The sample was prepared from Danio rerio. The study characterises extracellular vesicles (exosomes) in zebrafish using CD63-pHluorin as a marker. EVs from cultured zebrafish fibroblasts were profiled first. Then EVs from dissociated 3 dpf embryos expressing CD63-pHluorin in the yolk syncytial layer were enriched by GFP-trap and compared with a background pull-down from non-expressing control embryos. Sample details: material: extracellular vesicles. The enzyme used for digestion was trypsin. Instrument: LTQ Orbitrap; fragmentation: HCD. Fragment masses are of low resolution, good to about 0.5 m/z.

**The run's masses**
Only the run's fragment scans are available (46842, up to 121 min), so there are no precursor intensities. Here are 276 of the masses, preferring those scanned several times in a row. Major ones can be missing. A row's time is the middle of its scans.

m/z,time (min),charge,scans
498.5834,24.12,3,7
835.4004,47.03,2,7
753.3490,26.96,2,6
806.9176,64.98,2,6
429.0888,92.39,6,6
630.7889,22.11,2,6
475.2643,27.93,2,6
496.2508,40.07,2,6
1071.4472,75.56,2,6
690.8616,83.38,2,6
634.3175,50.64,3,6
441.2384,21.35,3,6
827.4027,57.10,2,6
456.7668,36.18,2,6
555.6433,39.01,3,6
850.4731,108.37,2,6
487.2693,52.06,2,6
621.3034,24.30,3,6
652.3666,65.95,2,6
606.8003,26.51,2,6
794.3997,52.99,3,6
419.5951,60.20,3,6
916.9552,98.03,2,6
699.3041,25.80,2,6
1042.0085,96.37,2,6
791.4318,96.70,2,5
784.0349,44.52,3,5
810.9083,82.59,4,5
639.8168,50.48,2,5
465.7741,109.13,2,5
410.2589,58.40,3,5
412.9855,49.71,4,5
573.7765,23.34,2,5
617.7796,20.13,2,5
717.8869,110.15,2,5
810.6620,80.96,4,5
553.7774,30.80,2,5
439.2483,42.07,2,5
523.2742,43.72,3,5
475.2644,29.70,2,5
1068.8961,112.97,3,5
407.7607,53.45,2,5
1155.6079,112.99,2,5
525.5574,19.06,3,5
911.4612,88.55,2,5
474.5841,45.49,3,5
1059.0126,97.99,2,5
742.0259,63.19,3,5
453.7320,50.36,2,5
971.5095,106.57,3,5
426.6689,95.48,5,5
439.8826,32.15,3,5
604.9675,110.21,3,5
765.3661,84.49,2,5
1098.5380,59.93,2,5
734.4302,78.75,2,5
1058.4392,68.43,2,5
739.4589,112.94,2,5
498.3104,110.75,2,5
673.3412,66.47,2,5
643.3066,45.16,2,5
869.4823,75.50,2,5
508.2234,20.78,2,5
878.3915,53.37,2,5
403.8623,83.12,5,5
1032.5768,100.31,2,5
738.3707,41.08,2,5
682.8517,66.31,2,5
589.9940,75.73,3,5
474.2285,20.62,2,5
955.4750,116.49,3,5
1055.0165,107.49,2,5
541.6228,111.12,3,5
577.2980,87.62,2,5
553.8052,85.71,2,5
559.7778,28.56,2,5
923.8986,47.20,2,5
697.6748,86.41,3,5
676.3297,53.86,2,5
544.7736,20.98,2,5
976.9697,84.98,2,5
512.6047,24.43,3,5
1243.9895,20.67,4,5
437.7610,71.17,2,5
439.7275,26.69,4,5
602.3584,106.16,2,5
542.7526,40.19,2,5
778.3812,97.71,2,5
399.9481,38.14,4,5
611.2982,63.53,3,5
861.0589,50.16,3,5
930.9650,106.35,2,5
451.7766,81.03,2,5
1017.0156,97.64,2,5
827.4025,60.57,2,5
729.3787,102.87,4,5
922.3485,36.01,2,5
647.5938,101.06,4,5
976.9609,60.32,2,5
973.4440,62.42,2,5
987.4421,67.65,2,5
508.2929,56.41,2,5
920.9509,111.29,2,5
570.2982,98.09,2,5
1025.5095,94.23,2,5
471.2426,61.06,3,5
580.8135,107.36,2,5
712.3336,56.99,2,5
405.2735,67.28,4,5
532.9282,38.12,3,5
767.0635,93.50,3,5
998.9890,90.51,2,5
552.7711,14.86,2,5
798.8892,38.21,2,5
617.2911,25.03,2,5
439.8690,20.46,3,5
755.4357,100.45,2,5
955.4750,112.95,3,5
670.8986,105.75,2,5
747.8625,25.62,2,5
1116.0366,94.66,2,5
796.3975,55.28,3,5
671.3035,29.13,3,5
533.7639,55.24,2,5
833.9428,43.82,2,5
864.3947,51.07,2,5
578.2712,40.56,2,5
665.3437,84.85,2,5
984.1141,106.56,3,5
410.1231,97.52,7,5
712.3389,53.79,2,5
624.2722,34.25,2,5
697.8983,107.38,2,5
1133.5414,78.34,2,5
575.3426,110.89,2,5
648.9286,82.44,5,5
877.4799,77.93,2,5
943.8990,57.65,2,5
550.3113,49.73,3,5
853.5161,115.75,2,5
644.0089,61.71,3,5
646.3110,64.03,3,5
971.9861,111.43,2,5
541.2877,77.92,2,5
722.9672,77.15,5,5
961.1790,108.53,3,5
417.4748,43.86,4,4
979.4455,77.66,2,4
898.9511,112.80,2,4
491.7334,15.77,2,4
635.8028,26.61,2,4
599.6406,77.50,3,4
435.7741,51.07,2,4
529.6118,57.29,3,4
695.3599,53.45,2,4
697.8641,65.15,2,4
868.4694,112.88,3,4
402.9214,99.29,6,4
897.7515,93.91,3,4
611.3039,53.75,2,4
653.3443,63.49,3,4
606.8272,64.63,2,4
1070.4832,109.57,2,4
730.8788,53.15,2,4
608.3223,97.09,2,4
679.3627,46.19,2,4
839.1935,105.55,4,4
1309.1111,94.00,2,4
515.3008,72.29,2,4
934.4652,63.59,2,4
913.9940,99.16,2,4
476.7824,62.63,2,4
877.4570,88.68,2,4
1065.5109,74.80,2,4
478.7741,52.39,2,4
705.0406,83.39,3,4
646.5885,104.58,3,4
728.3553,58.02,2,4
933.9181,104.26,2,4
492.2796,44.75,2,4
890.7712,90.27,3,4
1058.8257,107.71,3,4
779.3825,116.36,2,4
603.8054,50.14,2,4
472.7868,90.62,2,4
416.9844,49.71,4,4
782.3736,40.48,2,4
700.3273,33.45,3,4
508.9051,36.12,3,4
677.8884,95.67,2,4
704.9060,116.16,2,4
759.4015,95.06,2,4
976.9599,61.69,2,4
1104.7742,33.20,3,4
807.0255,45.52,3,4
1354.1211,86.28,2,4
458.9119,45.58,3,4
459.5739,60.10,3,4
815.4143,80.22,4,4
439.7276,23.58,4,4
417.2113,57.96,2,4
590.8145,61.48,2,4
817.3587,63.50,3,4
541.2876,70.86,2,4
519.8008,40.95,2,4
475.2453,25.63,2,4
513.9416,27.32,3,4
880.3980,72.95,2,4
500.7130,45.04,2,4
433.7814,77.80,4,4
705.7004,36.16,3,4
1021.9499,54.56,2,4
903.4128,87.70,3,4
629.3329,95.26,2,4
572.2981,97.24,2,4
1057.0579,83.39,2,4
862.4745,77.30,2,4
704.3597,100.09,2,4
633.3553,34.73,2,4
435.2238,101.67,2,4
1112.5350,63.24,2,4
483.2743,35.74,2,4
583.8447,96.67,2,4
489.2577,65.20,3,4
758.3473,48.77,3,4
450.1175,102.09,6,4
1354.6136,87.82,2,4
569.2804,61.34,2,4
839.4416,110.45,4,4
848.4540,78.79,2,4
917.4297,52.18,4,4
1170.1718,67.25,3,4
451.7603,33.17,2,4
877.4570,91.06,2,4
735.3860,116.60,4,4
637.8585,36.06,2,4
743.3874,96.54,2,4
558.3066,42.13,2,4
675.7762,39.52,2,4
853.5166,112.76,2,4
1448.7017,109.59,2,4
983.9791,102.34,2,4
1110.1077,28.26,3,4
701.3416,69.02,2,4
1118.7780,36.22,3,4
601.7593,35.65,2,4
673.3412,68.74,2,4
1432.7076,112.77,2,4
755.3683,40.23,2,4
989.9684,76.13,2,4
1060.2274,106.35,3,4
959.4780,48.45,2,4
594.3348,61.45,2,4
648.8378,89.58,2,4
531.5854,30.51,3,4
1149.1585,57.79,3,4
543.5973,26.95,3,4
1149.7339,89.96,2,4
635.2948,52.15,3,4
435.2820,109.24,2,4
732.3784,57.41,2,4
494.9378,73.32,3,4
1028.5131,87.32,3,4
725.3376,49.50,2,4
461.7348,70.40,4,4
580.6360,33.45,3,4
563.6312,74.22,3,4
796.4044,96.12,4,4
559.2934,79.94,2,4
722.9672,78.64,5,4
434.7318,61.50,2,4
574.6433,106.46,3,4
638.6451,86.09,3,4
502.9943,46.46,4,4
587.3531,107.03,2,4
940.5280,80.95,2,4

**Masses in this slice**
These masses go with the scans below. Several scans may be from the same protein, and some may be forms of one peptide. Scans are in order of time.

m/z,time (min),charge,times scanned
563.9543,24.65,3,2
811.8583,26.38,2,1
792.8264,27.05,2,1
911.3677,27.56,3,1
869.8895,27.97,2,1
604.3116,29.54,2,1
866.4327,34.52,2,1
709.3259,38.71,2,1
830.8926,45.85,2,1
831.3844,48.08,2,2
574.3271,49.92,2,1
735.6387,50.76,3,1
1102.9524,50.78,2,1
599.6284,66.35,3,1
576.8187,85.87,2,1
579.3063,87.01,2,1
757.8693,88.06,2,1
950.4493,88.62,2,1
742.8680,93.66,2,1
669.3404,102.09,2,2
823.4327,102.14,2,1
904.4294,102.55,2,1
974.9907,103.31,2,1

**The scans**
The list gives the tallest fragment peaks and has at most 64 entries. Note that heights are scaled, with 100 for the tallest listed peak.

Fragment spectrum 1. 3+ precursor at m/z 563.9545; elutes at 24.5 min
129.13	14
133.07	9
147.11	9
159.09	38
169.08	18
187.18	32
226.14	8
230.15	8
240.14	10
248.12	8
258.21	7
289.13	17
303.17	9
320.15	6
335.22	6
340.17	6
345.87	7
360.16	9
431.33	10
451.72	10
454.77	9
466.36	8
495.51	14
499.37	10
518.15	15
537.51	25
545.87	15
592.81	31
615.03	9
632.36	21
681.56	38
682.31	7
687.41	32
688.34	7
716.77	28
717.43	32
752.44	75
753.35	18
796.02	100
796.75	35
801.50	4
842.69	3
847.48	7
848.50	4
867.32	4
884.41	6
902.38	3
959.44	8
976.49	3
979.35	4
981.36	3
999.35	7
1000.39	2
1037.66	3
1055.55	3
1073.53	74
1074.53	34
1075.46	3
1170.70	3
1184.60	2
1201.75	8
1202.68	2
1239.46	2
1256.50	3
Ion assignments: y1 at 147.11, y2 at 248.12, y3 at 335.22, y6 at 632.36, y8 at 847.48, y9 at 976.49, y10 at 1073.53, y10^2+ at 537.51, y11 at 1201.75, y12^2+ at 681.56, y12^3+ at 454.77, y13^2+ at 716.77, y14^2+ at 752.44, y15^2+ at 796.02, b2 at 187.18, b3 at 258.21, y1-18 at 129.13, y4-17 at 431.33, y5-17 at 518.15, y10-18 at 1055.55, y11-17 at 1184.60, b2-18 at 169.08, b3-18 at 240.14, a2 at 159.09, y8 M+1 at 848.50, y10 M+1 at 1074.53, y11 M+1 at 1202.68
Best match: VSAAC[+57.0215]QPESKPSISTK 99%
Source protein: Vitellogenin 3, phosvitinless isoform X1 (vtg3, A0AC58GPD5)

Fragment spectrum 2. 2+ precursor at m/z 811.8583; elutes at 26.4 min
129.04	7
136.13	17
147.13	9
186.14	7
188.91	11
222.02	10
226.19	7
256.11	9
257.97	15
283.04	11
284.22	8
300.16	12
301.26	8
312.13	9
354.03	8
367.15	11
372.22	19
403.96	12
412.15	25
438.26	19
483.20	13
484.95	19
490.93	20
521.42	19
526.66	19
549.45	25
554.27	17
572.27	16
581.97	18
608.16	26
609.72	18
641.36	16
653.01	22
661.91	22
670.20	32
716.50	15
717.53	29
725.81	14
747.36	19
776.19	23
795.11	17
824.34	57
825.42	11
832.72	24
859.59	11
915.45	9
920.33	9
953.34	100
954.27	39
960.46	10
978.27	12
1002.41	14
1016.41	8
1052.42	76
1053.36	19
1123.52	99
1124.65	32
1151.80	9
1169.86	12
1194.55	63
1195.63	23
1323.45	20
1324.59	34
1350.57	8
Ion assignments: y4 at 521.42, y5 at 608.16, y7 at 824.34, y8 at 953.34, y9 at 1052.42, y9^2+ at 526.66, y10 at 1123.52, y11 at 1194.55, y12 at 1323.45, b3 at 300.16, b7 at 670.20, b3-17 at 283.04, b4-17 at 412.15, b5-17 at 483.20, b6-17 at 554.27, y7 M+1 at 825.42, y8 M+1 at 954.27, y9 M+1 at 1053.36, y10 M+1 at 1124.65, y11 M+1 at 1195.63
Best match: GNQEAAVESESC[+57.0215]VSR 98%
Source protein: Myb-binding protein 1A-like protein (mybbp1a, Q6DRL5)

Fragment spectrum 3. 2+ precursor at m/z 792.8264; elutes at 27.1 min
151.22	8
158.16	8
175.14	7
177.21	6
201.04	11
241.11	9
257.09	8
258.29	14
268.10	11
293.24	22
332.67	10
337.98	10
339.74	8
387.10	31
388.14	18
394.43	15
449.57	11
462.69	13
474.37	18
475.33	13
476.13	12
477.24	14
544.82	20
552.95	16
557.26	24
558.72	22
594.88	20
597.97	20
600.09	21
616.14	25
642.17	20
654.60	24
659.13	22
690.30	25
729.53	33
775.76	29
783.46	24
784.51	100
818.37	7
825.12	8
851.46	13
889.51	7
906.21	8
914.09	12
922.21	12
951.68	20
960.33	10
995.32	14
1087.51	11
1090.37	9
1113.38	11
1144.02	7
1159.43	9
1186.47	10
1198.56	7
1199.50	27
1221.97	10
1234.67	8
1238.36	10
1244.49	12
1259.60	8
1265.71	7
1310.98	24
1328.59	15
Ion assignments: y1 at 175.14, y4 at 474.37, y6 at 690.30, y8 at 951.68, y10 at 1198.56, y10^2+ at 600.09, b2 at 258.29, b3 at 387.10, y1-17 at 158.16, y2-17 at 257.09, b5-18 at 616.14
Best match: C[+57.0215]PESC[+57.0215]TC[+57.0215]SETVVR 99%
Source protein: Slit homolog 3 protein isoform X1 (slit3, A0AC58H752)

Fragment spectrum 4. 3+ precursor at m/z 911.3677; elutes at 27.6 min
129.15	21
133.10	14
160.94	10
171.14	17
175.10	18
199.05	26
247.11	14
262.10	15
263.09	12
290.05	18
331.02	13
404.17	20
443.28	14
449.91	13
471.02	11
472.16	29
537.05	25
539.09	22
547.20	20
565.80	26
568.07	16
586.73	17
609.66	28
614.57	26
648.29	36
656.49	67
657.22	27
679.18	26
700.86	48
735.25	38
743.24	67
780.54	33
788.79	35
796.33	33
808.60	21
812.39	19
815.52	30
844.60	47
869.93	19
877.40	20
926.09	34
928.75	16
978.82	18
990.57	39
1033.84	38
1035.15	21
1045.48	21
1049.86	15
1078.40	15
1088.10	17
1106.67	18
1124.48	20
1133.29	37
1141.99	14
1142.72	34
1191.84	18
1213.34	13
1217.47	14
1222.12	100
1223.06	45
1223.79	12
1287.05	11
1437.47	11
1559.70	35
Ion assignments: y1 at 175.10, y4 at 472.16, y6 at 656.49, y7 at 743.24, y14 at 1559.70, y14^2+ at 780.54, y15^2+ at 844.60, y16^2+ at 926.09, y18^2+ at 1033.84, y20^2+ at 1141.99, y21^2+ at 1222.12, b2 at 290.05, b4 at 537.05, b8 at 1045.48, b5-18 at 648.29, b6-18 at 735.25, b18-18^2+ at 1078.40, a1 at 133.10, a2 at 262.10, y9 or y17^2+ at 990.57
Best match: C[+57.0215]EC[+57.0215]SESEYKPTQQDSC[+57.0215]SPSPEAR 99%
Source protein: Integrin beta (itgb3a, Q3LTM4)

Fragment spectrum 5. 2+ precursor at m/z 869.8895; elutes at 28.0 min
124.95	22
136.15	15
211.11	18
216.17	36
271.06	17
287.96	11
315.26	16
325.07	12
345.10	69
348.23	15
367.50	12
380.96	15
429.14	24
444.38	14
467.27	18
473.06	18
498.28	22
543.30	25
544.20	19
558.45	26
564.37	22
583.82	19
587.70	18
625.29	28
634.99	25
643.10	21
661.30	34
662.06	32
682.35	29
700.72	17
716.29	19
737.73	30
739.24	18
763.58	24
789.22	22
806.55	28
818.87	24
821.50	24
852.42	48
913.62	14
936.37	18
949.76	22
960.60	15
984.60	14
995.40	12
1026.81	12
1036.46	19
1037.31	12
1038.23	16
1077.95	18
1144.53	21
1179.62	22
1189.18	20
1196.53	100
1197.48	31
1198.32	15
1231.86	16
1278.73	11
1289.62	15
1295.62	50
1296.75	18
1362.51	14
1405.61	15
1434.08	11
Ion assignments: y6 at 564.37, y7 at 661.30, y8 at 821.50, y10 at 1036.46, y11 at 1196.53, y12 at 1295.62, b2 at 216.17, b3 at 345.10, b4 at 444.38, b5 at 543.30, y10 M+1 at 1037.31, y11 M+1 at 1197.48, y12 M+1 at 1296.75
Best match: TNEVVC[+57.0215]TNC[+57.0215]PTGTTGK 99%
Source protein: Laminin subunit gamma-1 (lamc1, Q1LVF0)

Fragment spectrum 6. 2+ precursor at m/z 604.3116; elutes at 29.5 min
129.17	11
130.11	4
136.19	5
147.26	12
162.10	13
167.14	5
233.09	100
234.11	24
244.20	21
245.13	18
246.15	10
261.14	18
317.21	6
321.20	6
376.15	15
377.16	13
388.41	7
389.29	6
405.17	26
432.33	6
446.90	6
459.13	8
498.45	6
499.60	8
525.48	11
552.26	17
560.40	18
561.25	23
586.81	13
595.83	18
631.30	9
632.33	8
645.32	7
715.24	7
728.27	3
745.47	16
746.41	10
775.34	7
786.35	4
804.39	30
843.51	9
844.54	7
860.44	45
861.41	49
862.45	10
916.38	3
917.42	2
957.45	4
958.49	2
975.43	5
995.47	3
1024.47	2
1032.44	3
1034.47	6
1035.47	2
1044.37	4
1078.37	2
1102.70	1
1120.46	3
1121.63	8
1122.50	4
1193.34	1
Ion assignments: no ion series assigned
Best match: unidentified

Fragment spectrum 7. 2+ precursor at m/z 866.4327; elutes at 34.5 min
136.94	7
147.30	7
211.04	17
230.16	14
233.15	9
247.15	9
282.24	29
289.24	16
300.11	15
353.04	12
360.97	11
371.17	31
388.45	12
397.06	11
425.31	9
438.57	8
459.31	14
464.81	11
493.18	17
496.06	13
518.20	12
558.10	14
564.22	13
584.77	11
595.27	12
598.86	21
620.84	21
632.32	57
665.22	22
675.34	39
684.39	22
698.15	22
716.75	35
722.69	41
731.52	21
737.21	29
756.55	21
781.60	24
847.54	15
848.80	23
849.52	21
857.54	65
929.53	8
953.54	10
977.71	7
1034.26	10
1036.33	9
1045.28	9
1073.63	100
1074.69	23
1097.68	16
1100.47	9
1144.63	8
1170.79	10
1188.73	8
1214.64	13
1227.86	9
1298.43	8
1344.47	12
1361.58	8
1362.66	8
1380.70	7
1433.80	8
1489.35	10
Relative to scan 1, this peptide measures about 42.01 Da heavier. Shared peaks include scan 1's y1, y6, y8, y10 and y13^2+. Shifted by that mass: scan 1's b3 to 300.11.
Ion assignments: y1 at 147.30, y6 at 632.32, y8 at 847.54, y10 at 1073.63, y12 at 1361.58, y13^2+ at 716.75, b3 at 300.11, b4 at 371.17, b7 at 756.55, b10 at 1100.47, y2-18 at 230.16, b2-18 at 211.04, b3-18 at 282.24, b4-18 at 353.04, b13-17 at 1380.70, precursor-18^2+ at 857.54, y10 M+1 at 1074.69, y12 M+1 at 1362.66
Best match: [+42.0106]-VSAAC[+57.0215]QPESKPSISTK 85%; alternatively something unlisted 15%
Source protein: Vitellogenin 3, phosvitinless isoform X1 (vtg3, A0AC58GPD5)

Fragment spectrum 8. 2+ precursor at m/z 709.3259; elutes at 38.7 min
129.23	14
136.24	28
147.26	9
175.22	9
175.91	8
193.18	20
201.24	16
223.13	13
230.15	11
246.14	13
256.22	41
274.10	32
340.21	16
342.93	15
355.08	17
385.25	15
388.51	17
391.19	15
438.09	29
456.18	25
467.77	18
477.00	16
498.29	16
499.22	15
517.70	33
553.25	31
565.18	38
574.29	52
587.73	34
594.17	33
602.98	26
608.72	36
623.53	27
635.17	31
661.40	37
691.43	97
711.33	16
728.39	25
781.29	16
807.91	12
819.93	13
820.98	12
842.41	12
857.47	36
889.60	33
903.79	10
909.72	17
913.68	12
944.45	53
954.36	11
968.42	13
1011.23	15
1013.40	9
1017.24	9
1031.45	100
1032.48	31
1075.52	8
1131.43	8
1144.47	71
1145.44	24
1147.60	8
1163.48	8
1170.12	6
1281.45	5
Ion assignments: y3 at 391.19, y5 at 565.18, y6 at 728.39, y7 at 857.47, y8 at 944.45, y9 at 1031.45, y10 at 1144.47, b3 at 274.10, y6-17 at 711.33, y9-18 at 1013.40, b3-18 at 256.22, b5-18 at 456.18, a2 at 147.26, a3 at 246.14, y1 or b2 at 175.22, Y immonium at 136.24, y9 M+1 at 1032.48, y10 M+1 at 1145.44
Best match: SSVLSSEYSSTDR 99%
Source protein: Endosome/lysosome-associated apoptosis and autophagy regulator 1 (elapor1, A0A2R8Q613)

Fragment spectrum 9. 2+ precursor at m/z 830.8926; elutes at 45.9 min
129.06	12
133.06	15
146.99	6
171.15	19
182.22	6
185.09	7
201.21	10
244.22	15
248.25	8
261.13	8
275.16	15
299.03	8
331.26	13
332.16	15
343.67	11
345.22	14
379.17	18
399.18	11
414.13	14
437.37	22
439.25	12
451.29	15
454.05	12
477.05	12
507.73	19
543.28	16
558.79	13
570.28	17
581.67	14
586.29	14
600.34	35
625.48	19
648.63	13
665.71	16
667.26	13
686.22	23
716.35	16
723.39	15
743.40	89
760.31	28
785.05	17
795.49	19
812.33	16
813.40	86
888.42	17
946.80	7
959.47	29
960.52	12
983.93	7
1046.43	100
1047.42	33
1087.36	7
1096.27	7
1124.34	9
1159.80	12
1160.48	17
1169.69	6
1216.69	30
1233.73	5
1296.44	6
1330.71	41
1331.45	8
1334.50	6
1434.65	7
Ion assignments: y1 at 146.99, y2 at 244.22, y3 at 345.22, y6 at 600.34, y7 at 760.31, y8 at 888.42, y9 at 959.47, y10 at 1046.43, y12 at 1216.69, y13 at 1330.71, b2 at 171.15, b3 at 331.26, y1-18 at 129.06, y7-17 at 743.40, y9 M+1 at 960.52, y10 M+1 at 1047.42
Best match: GLC[+57.0215]NGLSAQC[+57.0215]PASTPK 99%
Source protein: Disintegrin and metalloproteinase domain-containing protein 10 (adam10a, A0A1D5NT24)

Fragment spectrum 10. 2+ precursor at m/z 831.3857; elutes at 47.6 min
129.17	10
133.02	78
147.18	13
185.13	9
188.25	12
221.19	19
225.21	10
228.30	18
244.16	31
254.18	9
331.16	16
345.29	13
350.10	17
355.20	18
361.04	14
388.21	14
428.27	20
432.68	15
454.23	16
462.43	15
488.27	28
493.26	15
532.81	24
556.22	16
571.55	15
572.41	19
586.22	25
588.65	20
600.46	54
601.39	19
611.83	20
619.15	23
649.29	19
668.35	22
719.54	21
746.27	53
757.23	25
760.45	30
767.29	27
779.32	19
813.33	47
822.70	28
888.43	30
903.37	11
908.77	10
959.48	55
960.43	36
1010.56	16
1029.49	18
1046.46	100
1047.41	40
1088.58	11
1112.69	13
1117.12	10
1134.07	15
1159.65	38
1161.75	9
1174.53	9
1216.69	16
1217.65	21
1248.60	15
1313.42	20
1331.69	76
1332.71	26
Against scan 9, this peptide measures about 0.99 Da heavier. The peaks in common include scan 9's y2, y3, y6, y7, y8, y9, y10 and y12.
Ion assignments: y1 at 147.18, y2 at 244.16, y3 at 345.29, y6 at 600.46, y7 at 760.45, y8 at 888.43, y9 at 959.48, y10 at 1046.46, y11 at 1159.65, y12 at 1216.69, y13 at 1331.69, y14^2+ at 746.27, b3 at 331.16, y1-18 at 129.17, y10-17 at 1029.49, b4-18 at 428.27, precursor-18^2+ at 822.70, y6 M+1 at 601.39, y9 M+1 at 960.43, y10 M+1 at 1047.41, y13 M+1 at 1332.71
Best match: GLC[+57.0215]N[+0.9840]GLSAQC[+57.0215]PASTPK 95%
Source protein: Disintegrin and metalloproteinase domain-containing protein 10 (adam10a, A0A1D5NT24)

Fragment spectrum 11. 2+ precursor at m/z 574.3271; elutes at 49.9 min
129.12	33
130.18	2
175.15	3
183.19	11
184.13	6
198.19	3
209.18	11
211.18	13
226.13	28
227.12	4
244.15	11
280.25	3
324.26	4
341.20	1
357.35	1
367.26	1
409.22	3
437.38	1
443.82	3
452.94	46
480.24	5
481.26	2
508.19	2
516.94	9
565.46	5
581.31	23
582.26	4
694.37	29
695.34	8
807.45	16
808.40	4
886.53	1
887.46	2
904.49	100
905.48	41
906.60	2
Ion assignments: y1 at 175.15, y3 at 409.22, y4 at 480.24, y5 at 581.31, y6 at 694.37, y7 at 807.45, y8 at 904.49, y8^2+ at 452.94, y9^2+ at 516.94, b2 at 244.15, b3 at 341.20, y8-18 at 886.53, y8-17 at 887.46, y8-18^2+ at 443.82, b2-18 at 226.13, b3-17 at 324.26, precursor-18^2+ at 565.46, y4 M+1 at 481.26, y5 M+1 at 582.26, y6 M+1 at 695.34, y7 M+1 at 808.40, y8 M+1 at 905.48
Best match: DKPLLTAYAR 99%
Source protein: Vitellogenin 3, phosvitinless isoform X1 (vtg3, A0AC58GPD5)

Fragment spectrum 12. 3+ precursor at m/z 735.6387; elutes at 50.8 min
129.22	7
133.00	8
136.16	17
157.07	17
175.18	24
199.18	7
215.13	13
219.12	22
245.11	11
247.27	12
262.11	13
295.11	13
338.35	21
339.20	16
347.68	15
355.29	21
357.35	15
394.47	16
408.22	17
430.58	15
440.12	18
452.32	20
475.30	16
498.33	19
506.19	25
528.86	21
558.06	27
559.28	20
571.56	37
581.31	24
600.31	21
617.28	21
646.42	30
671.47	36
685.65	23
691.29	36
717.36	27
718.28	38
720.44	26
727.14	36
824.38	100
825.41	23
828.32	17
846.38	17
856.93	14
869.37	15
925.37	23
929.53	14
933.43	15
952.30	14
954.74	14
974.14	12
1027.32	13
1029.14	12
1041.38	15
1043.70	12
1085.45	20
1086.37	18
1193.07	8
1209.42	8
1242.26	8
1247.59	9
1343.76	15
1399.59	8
Ion assignments: y1 at 175.18, y2 at 338.35, y5 at 727.14, y6 at 824.38, y7 at 925.37, y8 at 1085.45, y10^2+ at 671.47, y11 at 1399.59, b2 at 247.27, b12^2+ at 691.29, y1-18 at 157.07, y4-18 at 581.31, b8-17 at 846.38, a2 at 219.12, Y immonium at 136.16, y6 M+1 at 825.41
Best match: VFC[+57.0215]SPSQGPC[+57.0215]C[+57.0215]TPQC[+57.0215]TYR 99%
Source protein: Disintegrin and metalloproteinase domain-containing protein 10 (adam10a, A0A1D5NT24)

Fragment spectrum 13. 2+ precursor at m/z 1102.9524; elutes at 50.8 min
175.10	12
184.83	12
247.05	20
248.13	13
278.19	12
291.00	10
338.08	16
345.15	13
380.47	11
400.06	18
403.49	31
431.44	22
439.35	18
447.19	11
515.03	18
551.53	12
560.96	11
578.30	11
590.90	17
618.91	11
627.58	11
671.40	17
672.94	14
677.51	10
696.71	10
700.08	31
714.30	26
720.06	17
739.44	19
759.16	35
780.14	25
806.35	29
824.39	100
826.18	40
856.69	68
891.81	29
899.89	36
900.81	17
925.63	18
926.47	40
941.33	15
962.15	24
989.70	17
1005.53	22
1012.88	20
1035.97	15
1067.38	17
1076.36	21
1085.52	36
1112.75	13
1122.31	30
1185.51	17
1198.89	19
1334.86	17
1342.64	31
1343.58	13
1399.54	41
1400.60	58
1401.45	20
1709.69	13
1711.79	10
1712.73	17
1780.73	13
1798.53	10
The same neutral mass as scan 12, at another charge and at about the same time. Recurring here: that scan's b2, y1, y2, y6, y8 and y11.
Ion assignments: y1 at 175.10, y2 at 338.08, y3 at 439.35, y6 at 824.39, y8 at 1085.52, y10 at 1342.64, y11 at 1399.54, y11^2+ at 700.08, y14 at 1711.79, y14^2+ at 856.69, y15^2+ at 899.89, b2 at 247.05, b7 at 806.35, y8-18 at 1067.38, y15-18 at 1780.73, y10 M+1 at 1343.58
Best match: VFC[+57.0215]SPSQGPC[+57.0215]C[+57.0215]TPQC[+57.0215]TYR 99%
Source protein: Disintegrin and metalloproteinase domain-containing protein 10 (adam10a, A0A1D5NT24)

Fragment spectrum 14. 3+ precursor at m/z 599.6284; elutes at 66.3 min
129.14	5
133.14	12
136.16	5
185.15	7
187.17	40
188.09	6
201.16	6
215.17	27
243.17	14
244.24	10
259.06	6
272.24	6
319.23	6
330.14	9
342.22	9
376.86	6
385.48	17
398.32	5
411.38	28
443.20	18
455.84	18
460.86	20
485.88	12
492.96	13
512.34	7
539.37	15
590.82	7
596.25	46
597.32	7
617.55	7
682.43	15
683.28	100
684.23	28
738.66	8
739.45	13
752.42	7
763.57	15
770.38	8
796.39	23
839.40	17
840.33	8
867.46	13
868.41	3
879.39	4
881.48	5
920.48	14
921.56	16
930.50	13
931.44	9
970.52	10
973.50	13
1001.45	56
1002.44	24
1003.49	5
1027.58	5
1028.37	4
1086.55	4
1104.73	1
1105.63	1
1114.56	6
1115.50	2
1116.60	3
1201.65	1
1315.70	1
Ion assignments: y3 at 319.23, y5 at 539.37, y6 at 596.25, y7 at 683.28, y8 at 796.39, y9 at 867.46, y10 at 1027.58, b4 at 512.34, b8 at 770.38, b9 at 930.50, b10 at 1001.45, b12 at 1201.65, b14 at 1315.70, b8-18 at 752.42, b7^2+ or y7^2+ at 342.22, Y immonium at 136.16, y6 M+1 at 597.32, y7 M+1 at 684.23, y9 M+1 at 868.41, b9 M+1 at 931.44, b10 M+1 at 1002.44
Best match: [+42.0106]-RISIGGGSC[+57.0215]AISGGYGSR 35%; alternatively something unlisted 65%
Source protein: Keratin, type II cytoskeletal 6A (KRT6A, P02538, Homo sapiens) (or a close relative), a common contaminant, if the peptide is right

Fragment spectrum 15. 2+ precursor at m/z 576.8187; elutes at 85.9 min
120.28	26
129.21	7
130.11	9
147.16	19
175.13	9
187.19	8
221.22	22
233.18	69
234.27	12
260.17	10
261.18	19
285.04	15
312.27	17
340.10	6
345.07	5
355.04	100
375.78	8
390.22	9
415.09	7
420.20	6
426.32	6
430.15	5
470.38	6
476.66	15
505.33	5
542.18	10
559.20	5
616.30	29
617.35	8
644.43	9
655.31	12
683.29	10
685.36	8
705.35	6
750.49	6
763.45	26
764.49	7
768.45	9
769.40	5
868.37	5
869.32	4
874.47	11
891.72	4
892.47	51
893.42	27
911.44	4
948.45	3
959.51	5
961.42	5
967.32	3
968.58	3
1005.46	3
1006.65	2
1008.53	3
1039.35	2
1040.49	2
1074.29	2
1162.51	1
Ion assignments: y1 at 147.16, y4 at 420.20, y5^2+ at 260.17, y7 at 763.45, y8 at 892.47, y9 at 1005.46, b2 at 261.18, b3 at 390.22, y1-18 at 129.21, y1-17 at 130.11, y8-18 at 874.47, a2 at 233.18, a6 at 705.35, y6 or b5-18 at 616.30, y7 M+1 at 764.49, y8 M+1 at 893.42
Best match: FIEFPVSSVK 99%
Source protein: Integrin beta (itgb3a, Q3LTM4)

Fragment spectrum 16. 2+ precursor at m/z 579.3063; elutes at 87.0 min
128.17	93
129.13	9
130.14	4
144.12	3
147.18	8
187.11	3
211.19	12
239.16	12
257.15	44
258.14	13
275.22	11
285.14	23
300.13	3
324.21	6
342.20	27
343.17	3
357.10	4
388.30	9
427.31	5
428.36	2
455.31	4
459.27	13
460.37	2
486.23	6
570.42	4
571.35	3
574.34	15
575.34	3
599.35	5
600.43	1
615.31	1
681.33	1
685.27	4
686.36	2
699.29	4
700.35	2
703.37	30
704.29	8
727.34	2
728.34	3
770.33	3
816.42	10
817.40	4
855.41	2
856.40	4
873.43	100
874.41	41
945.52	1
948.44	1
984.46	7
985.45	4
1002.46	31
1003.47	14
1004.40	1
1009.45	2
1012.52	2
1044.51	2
Ion assignments: y1 at 147.18, y2 at 275.22, y3 at 388.30, y4 at 459.27, y5 at 574.34, y6 at 703.37, y7 at 816.42, y8 at 873.43, y9 at 1002.46, b2 at 285.14, b3 at 342.20, b4 at 455.31, b6 at 699.29, b7 at 770.33, y6-18 at 685.27, y8-17 at 856.40, y9-18 at 984.46, b3-18 at 324.21, b6-18 at 681.33, a1 at 128.17, a2 at 257.15, a4 at 427.31, precursor-18^2+ at 570.42, y4 M+1 at 460.37, y5 M+1 at 575.34, b6 M+1 at 700.35, y6 M+1 at 704.29, y7 M+1 at 817.40, y8 M+1 at 874.41, y9 M+1 at 1003.47
Best match: [+42.0106]-LEGLEDALQK 85%; alternatively something unlisted 15%
Source protein: Keratin, type II cytoskeletal 6A (KRT6A, P02538, Homo sapiens) (or a close relative), a common contaminant

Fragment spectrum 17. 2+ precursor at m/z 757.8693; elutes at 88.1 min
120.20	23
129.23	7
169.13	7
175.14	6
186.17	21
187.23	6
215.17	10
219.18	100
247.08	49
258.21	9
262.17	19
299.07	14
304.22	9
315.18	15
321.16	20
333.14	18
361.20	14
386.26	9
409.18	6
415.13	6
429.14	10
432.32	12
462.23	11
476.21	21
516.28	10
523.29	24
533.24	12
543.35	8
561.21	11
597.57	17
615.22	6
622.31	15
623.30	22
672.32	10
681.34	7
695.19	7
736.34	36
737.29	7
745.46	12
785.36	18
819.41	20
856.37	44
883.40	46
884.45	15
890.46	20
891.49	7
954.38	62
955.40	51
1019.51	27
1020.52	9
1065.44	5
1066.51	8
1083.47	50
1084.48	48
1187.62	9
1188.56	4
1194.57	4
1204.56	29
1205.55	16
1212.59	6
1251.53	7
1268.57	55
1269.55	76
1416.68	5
Ion assignments: y1 at 175.14, y2 at 262.17, y3 at 361.20, y4 at 476.21, y5 at 623.30, y6 at 736.34, y7 at 883.40, y8 at 954.38, y9 at 1083.47, y11 at 1268.57, b2 at 247.08, b3 at 304.22, b4 at 432.32, b5 at 561.21, y9-18 at 1065.44, y9-17 at 1066.51, y10-17 at 1194.57, y11-17 at 1251.53, b4-17 at 415.13, b5-18 at 543.35, b6-17 at 615.22, a2 at 219.18, a5 at 533.24, F immonium at 120.20, y6 M+1 at 737.29, y7 M+1 at 884.45
Best match: VFGQEAFLM[+15.9949]DVSR 99%
Source protein: Vitellogenin 3, phosvitinless isoform X1 (vtg3, A0AC58GPD5)

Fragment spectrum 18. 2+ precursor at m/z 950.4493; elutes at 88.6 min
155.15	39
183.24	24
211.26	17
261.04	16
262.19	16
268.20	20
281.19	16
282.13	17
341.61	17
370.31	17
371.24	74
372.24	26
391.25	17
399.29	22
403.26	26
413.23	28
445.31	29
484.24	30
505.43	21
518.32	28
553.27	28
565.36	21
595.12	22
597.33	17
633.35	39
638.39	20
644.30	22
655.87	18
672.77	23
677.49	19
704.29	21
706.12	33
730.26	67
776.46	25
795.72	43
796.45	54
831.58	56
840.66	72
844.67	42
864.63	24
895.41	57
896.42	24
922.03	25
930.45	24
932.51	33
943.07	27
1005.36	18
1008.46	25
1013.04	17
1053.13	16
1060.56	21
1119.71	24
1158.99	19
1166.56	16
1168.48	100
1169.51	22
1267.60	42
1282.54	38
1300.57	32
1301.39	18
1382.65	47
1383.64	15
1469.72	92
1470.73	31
Ion assignments: y2 at 262.19, y6 at 796.45, y7 at 895.41, y8 at 1008.46, y9 at 1168.48, y10 at 1267.60, y11 at 1382.65, y12 at 1469.72, y14^2+ at 840.66, b9 at 1005.36, b4-18 at 413.23, a4 at 403.26, y4 or b5 at 518.32, y5 or b6 at 633.35, y7 M+1 at 896.42, y9 M+1 at 1169.51, y11 M+1 at 1383.64, y12 M+1 at 1470.73
Best match: YGPLSDVC[+57.0215]IVYDQQSR 99%
Source protein: Transformer-2 protein homolog beta (tra2b, Q7ZUG9)

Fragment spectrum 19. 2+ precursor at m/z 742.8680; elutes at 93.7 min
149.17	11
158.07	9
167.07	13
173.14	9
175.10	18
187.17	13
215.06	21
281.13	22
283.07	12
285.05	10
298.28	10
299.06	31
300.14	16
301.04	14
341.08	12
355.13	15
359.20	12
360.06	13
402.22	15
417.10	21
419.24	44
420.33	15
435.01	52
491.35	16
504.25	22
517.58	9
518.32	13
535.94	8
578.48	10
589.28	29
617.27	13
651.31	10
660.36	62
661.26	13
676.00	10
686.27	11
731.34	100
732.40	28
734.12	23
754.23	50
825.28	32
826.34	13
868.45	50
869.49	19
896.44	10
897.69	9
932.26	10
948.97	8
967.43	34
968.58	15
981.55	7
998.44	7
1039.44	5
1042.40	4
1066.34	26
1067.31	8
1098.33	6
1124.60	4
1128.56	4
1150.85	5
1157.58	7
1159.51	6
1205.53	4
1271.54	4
Ion assignments: y1 at 175.10, y5 at 617.27, y6 at 754.23, y7 at 825.28, b6 at 660.36, b7 at 731.34, b8 at 868.45, b8^2+ at 435.01, y1-17 at 158.07, y8^2+ or b9^2+ at 491.35, y4 or b5 at 504.25, precursor-18^2+ at 734.12, b6 M+1 at 661.26, b7 M+1 at 732.40, y7 M+1 at 826.34, b8 M+1 at 869.49
Best match: [+42.0106]-MGTGDRAHLESLR 99%
Source protein: Threonylcarbamoyl-AMP synthase isoform X1 (yrdc, A0AC58HHP1)

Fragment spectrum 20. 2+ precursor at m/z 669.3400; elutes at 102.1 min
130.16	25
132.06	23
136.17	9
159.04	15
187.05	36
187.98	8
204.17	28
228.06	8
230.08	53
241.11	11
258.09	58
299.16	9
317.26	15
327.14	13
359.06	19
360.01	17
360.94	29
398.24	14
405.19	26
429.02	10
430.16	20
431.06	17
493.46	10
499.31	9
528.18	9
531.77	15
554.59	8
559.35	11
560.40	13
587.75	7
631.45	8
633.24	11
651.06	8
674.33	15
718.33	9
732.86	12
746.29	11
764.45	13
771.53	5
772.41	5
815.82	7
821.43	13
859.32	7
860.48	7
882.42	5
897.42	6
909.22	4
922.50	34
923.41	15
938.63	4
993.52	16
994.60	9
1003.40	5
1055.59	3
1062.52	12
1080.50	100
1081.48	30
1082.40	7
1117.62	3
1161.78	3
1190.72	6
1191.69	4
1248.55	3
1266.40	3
Ion assignments: y2 at 204.17, y3 at 317.26, y4 at 430.16, y5 at 559.35, y6 at 674.33, y7 at 821.43, y8 at 922.50, y9 at 993.52, y10 at 1080.50, b2 at 258.09, y1-17 at 130.16, y2-17 at 187.05, y3-18 at 299.16, y10-18 at 1062.52, y10-18^2+ at 531.77, y11-18 at 1248.55, b2-17 at 241.11, b3-18 at 327.14, b4-18 at 398.24, b5-18 at 499.31, b9-18 at 1003.40, a2 at 230.08, W immonium at 159.04, y8 M+1 at 923.41, y9 M+1 at 994.60, y10 M+1 at 1081.48
Best match: AWSATFDELIGK 99%
Source protein: High affinity cationic amino acid transporter 1 isoform X1 (slc7a1a, A0A2R8QFJ7)

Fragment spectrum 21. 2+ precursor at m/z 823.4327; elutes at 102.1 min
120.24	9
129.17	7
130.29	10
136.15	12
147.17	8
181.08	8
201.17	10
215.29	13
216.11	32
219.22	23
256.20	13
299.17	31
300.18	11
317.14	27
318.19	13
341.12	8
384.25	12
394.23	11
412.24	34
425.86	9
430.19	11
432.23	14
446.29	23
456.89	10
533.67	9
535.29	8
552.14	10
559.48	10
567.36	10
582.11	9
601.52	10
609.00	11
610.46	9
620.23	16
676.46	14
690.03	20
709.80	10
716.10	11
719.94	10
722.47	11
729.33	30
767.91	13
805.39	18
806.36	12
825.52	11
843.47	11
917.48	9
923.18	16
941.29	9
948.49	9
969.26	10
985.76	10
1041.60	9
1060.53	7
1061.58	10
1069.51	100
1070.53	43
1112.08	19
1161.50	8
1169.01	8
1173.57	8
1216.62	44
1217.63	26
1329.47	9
Ion assignments: y1 at 147.17, y3 at 432.23, y6 at 729.33, y7 at 843.47, y9 at 1069.51, y9^2+ at 535.29, y10 at 1216.62, y10^2+ at 609.00, y12^2+ at 716.10, b2 at 216.11, b3 at 317.14, b4 at 430.19, b8 at 917.48, y1-18 at 129.17, b3-18 at 299.17, b4-18 at 412.24, y9 M+1 at 1070.53, y10 M+1 at 1217.63
Best match: SQTLFPENPSIWVK 99%
Source protein: Transmembrane protein 214 (tmem214, F1QEL0)

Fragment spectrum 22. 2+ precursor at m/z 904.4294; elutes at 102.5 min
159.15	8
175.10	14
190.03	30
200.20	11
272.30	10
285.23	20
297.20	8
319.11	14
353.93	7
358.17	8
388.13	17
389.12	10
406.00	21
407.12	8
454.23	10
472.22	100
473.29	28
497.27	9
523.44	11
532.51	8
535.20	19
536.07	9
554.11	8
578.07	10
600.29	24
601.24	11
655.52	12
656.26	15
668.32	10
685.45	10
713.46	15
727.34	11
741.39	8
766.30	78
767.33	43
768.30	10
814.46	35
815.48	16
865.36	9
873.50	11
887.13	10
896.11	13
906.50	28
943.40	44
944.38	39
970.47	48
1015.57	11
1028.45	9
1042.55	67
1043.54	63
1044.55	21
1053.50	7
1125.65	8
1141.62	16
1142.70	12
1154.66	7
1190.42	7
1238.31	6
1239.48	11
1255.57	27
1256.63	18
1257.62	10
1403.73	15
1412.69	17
Ion assignments: y1 at 175.10, y4 at 472.22, y5 at 600.29, y6 at 713.46, y7 at 814.46, y8 at 943.40, y9 at 1042.55, y10 at 1141.62, y11 at 1255.57, b1 at 190.03, b2 at 319.11, b3 at 406.00, b6 at 766.30, b7 at 865.36, y3-17 at 358.17, y4-18 at 454.23, b3-18 at 388.13, b4-18 at 535.20, b10-18 at 1190.42, b3 M+1 at 407.12, y4 M+1 at 473.29, y5 M+1 at 601.24, b6 M+1 at 767.33, y7 M+1 at 815.48, y10 M+1 at 1142.70, y11 M+1 at 1256.63
Best match: [+42.0106]-M[+15.9949]ESFNVVETLQPAER 99%
Source protein: Very-long-chain 3-oxoacyl-CoA reductase-A (hsd17b12a, Q6P3L6)

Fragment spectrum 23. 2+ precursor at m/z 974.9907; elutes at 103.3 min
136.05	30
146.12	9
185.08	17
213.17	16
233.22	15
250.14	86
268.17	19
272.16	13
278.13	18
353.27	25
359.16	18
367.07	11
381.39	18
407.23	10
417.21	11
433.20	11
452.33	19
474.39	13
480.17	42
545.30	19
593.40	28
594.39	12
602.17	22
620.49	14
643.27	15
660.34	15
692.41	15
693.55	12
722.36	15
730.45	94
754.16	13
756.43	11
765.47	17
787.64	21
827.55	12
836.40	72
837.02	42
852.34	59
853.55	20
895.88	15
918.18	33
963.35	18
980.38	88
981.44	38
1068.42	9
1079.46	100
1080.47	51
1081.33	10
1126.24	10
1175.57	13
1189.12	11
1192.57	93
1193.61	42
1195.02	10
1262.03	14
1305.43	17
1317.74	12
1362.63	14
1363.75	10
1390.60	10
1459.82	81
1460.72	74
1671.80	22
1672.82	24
Ion assignments: y3 at 359.16, y4 at 474.39, y5 at 545.30, y6 at 602.17, y7 at 765.47, y8 at 852.34, y9 at 980.38, y10 at 1079.46, y11 at 1192.57, y13 at 1362.63, y14 at 1459.82, y14^2+ at 730.45, y16 at 1671.80, y16^2+ at 836.40, y17^2+ at 918.18, b2 at 278.13, y9-17 at 963.35, y11-17 at 1175.57, y16-18^2+ at 827.55, a2 at 250.14, Y immonium at 136.05, y9 M+1 at 981.44, y10 M+1 at 1080.47, y11 M+1 at 1193.61, y13 M+1 at 1363.75, y14 M+1 at 1460.72, y16 M+1 at 1672.82
Best match: NYPDPGLIVQSYGADALR 99%
Source protein: Isoleucine--tRNA ligase, cytoplasmic (iars1, A0A8N7UZX0)

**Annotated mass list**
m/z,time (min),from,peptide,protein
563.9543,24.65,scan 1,VSAAC[+57.0215]QPESKPSISTK,vtg3
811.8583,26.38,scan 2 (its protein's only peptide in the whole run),GNQEAAVESESC[+57.0215]VSR,mybbp1a (rests on one peptide)
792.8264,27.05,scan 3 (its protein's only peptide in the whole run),C[+57.0215]PESC[+57.0215]TC[+57.0215]SETVVR,slit3 (rests on one peptide)
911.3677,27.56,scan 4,C[+57.0215]EC[+57.0215]SESEYKPTQQDSC[+57.0215]SPSPEAR,itgb3a
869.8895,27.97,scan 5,TNEVVC[+57.0215]TNC[+57.0215]PTGTTGK,lamc1
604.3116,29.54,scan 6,not assigned,-
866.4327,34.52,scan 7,[+42.0106]-VSAAC[+57.0215]QPESKPSISTK,vtg3
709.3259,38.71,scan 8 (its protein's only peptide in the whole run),SSVLSSEYSSTDR,elapor1 (rests on one peptide)
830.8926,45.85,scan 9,GLC[+57.0215]NGLSAQC[+57.0215]PASTPK,adam10a
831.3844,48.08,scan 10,GLC[+57.0215]N[+0.9840]GLSAQC[+57.0215]PASTPK,adam10a
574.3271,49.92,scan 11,DKPLLTAYAR,vtg3
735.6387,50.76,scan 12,VFC[+57.0215]SPSQGPC[+57.0215]C[+57.0215]TPQC[+57.0215]TYR,adam10a
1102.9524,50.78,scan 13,VFC[+57.0215]SPSQGPC[+57.0215]C[+57.0215]TPQC[+57.0215]TYR,adam10a
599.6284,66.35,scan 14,[+42.0106]-RISIGGGSC[+57.0215]AISGGYGSR (only a guess),"KRT6A of Homo sapiens (or a close relative), a contaminant, if the peptide is right"
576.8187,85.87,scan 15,FIEFPVSSVK,itgb3a
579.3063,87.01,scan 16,[+42.0106]-LEGLEDALQK,"KRT6A of Homo sapiens (or a close relative), a contaminant"
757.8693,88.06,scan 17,VFGQEAFLM[+15.9949]DVSR,vtg3
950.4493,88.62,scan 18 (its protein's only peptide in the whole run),YGPLSDVC[+57.0215]IVYDQQSR,tra2b (rests on one peptide)
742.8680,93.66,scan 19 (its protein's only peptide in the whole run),[+42.0106]-MGTGDRAHLESLR,yrdc (rests on one peptide)
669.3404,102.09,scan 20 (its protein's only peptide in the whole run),AWSATFDELIGK,slc7a1a (rests on one peptide)
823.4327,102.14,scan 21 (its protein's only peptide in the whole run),SQTLFPENPSIWVK,tmem214 (rests on one peptide)
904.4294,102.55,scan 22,[+42.0106]-M[+15.9949]ESFNVVETLQPAER,hsd17b12a
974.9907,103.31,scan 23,NYPDPGLIVQSYGADALR,iars1

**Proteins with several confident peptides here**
- Scans 1, 7, 11 and 17: 3 peptides of Vitellogenin 3, phosvitinless isoform X1 (vtg3, A0AC58GPD5). These scans cover residues 734-756 and 1162-1177 of its 1265 residues.
- Scans 4 and 15: 2 peptides of Integrin beta (itgb3a, Q3LTM4). These scans cover residues 76-85 and 494-516 of its 785 residues.
- Scans 9, 10, 12 and 13: 2 peptides of Disintegrin and metalloproteinase domain-containing protein 10 (adam10a, A0A1D5NT24). These scans cover residues 514-531 and 546-561 of its 763 residues.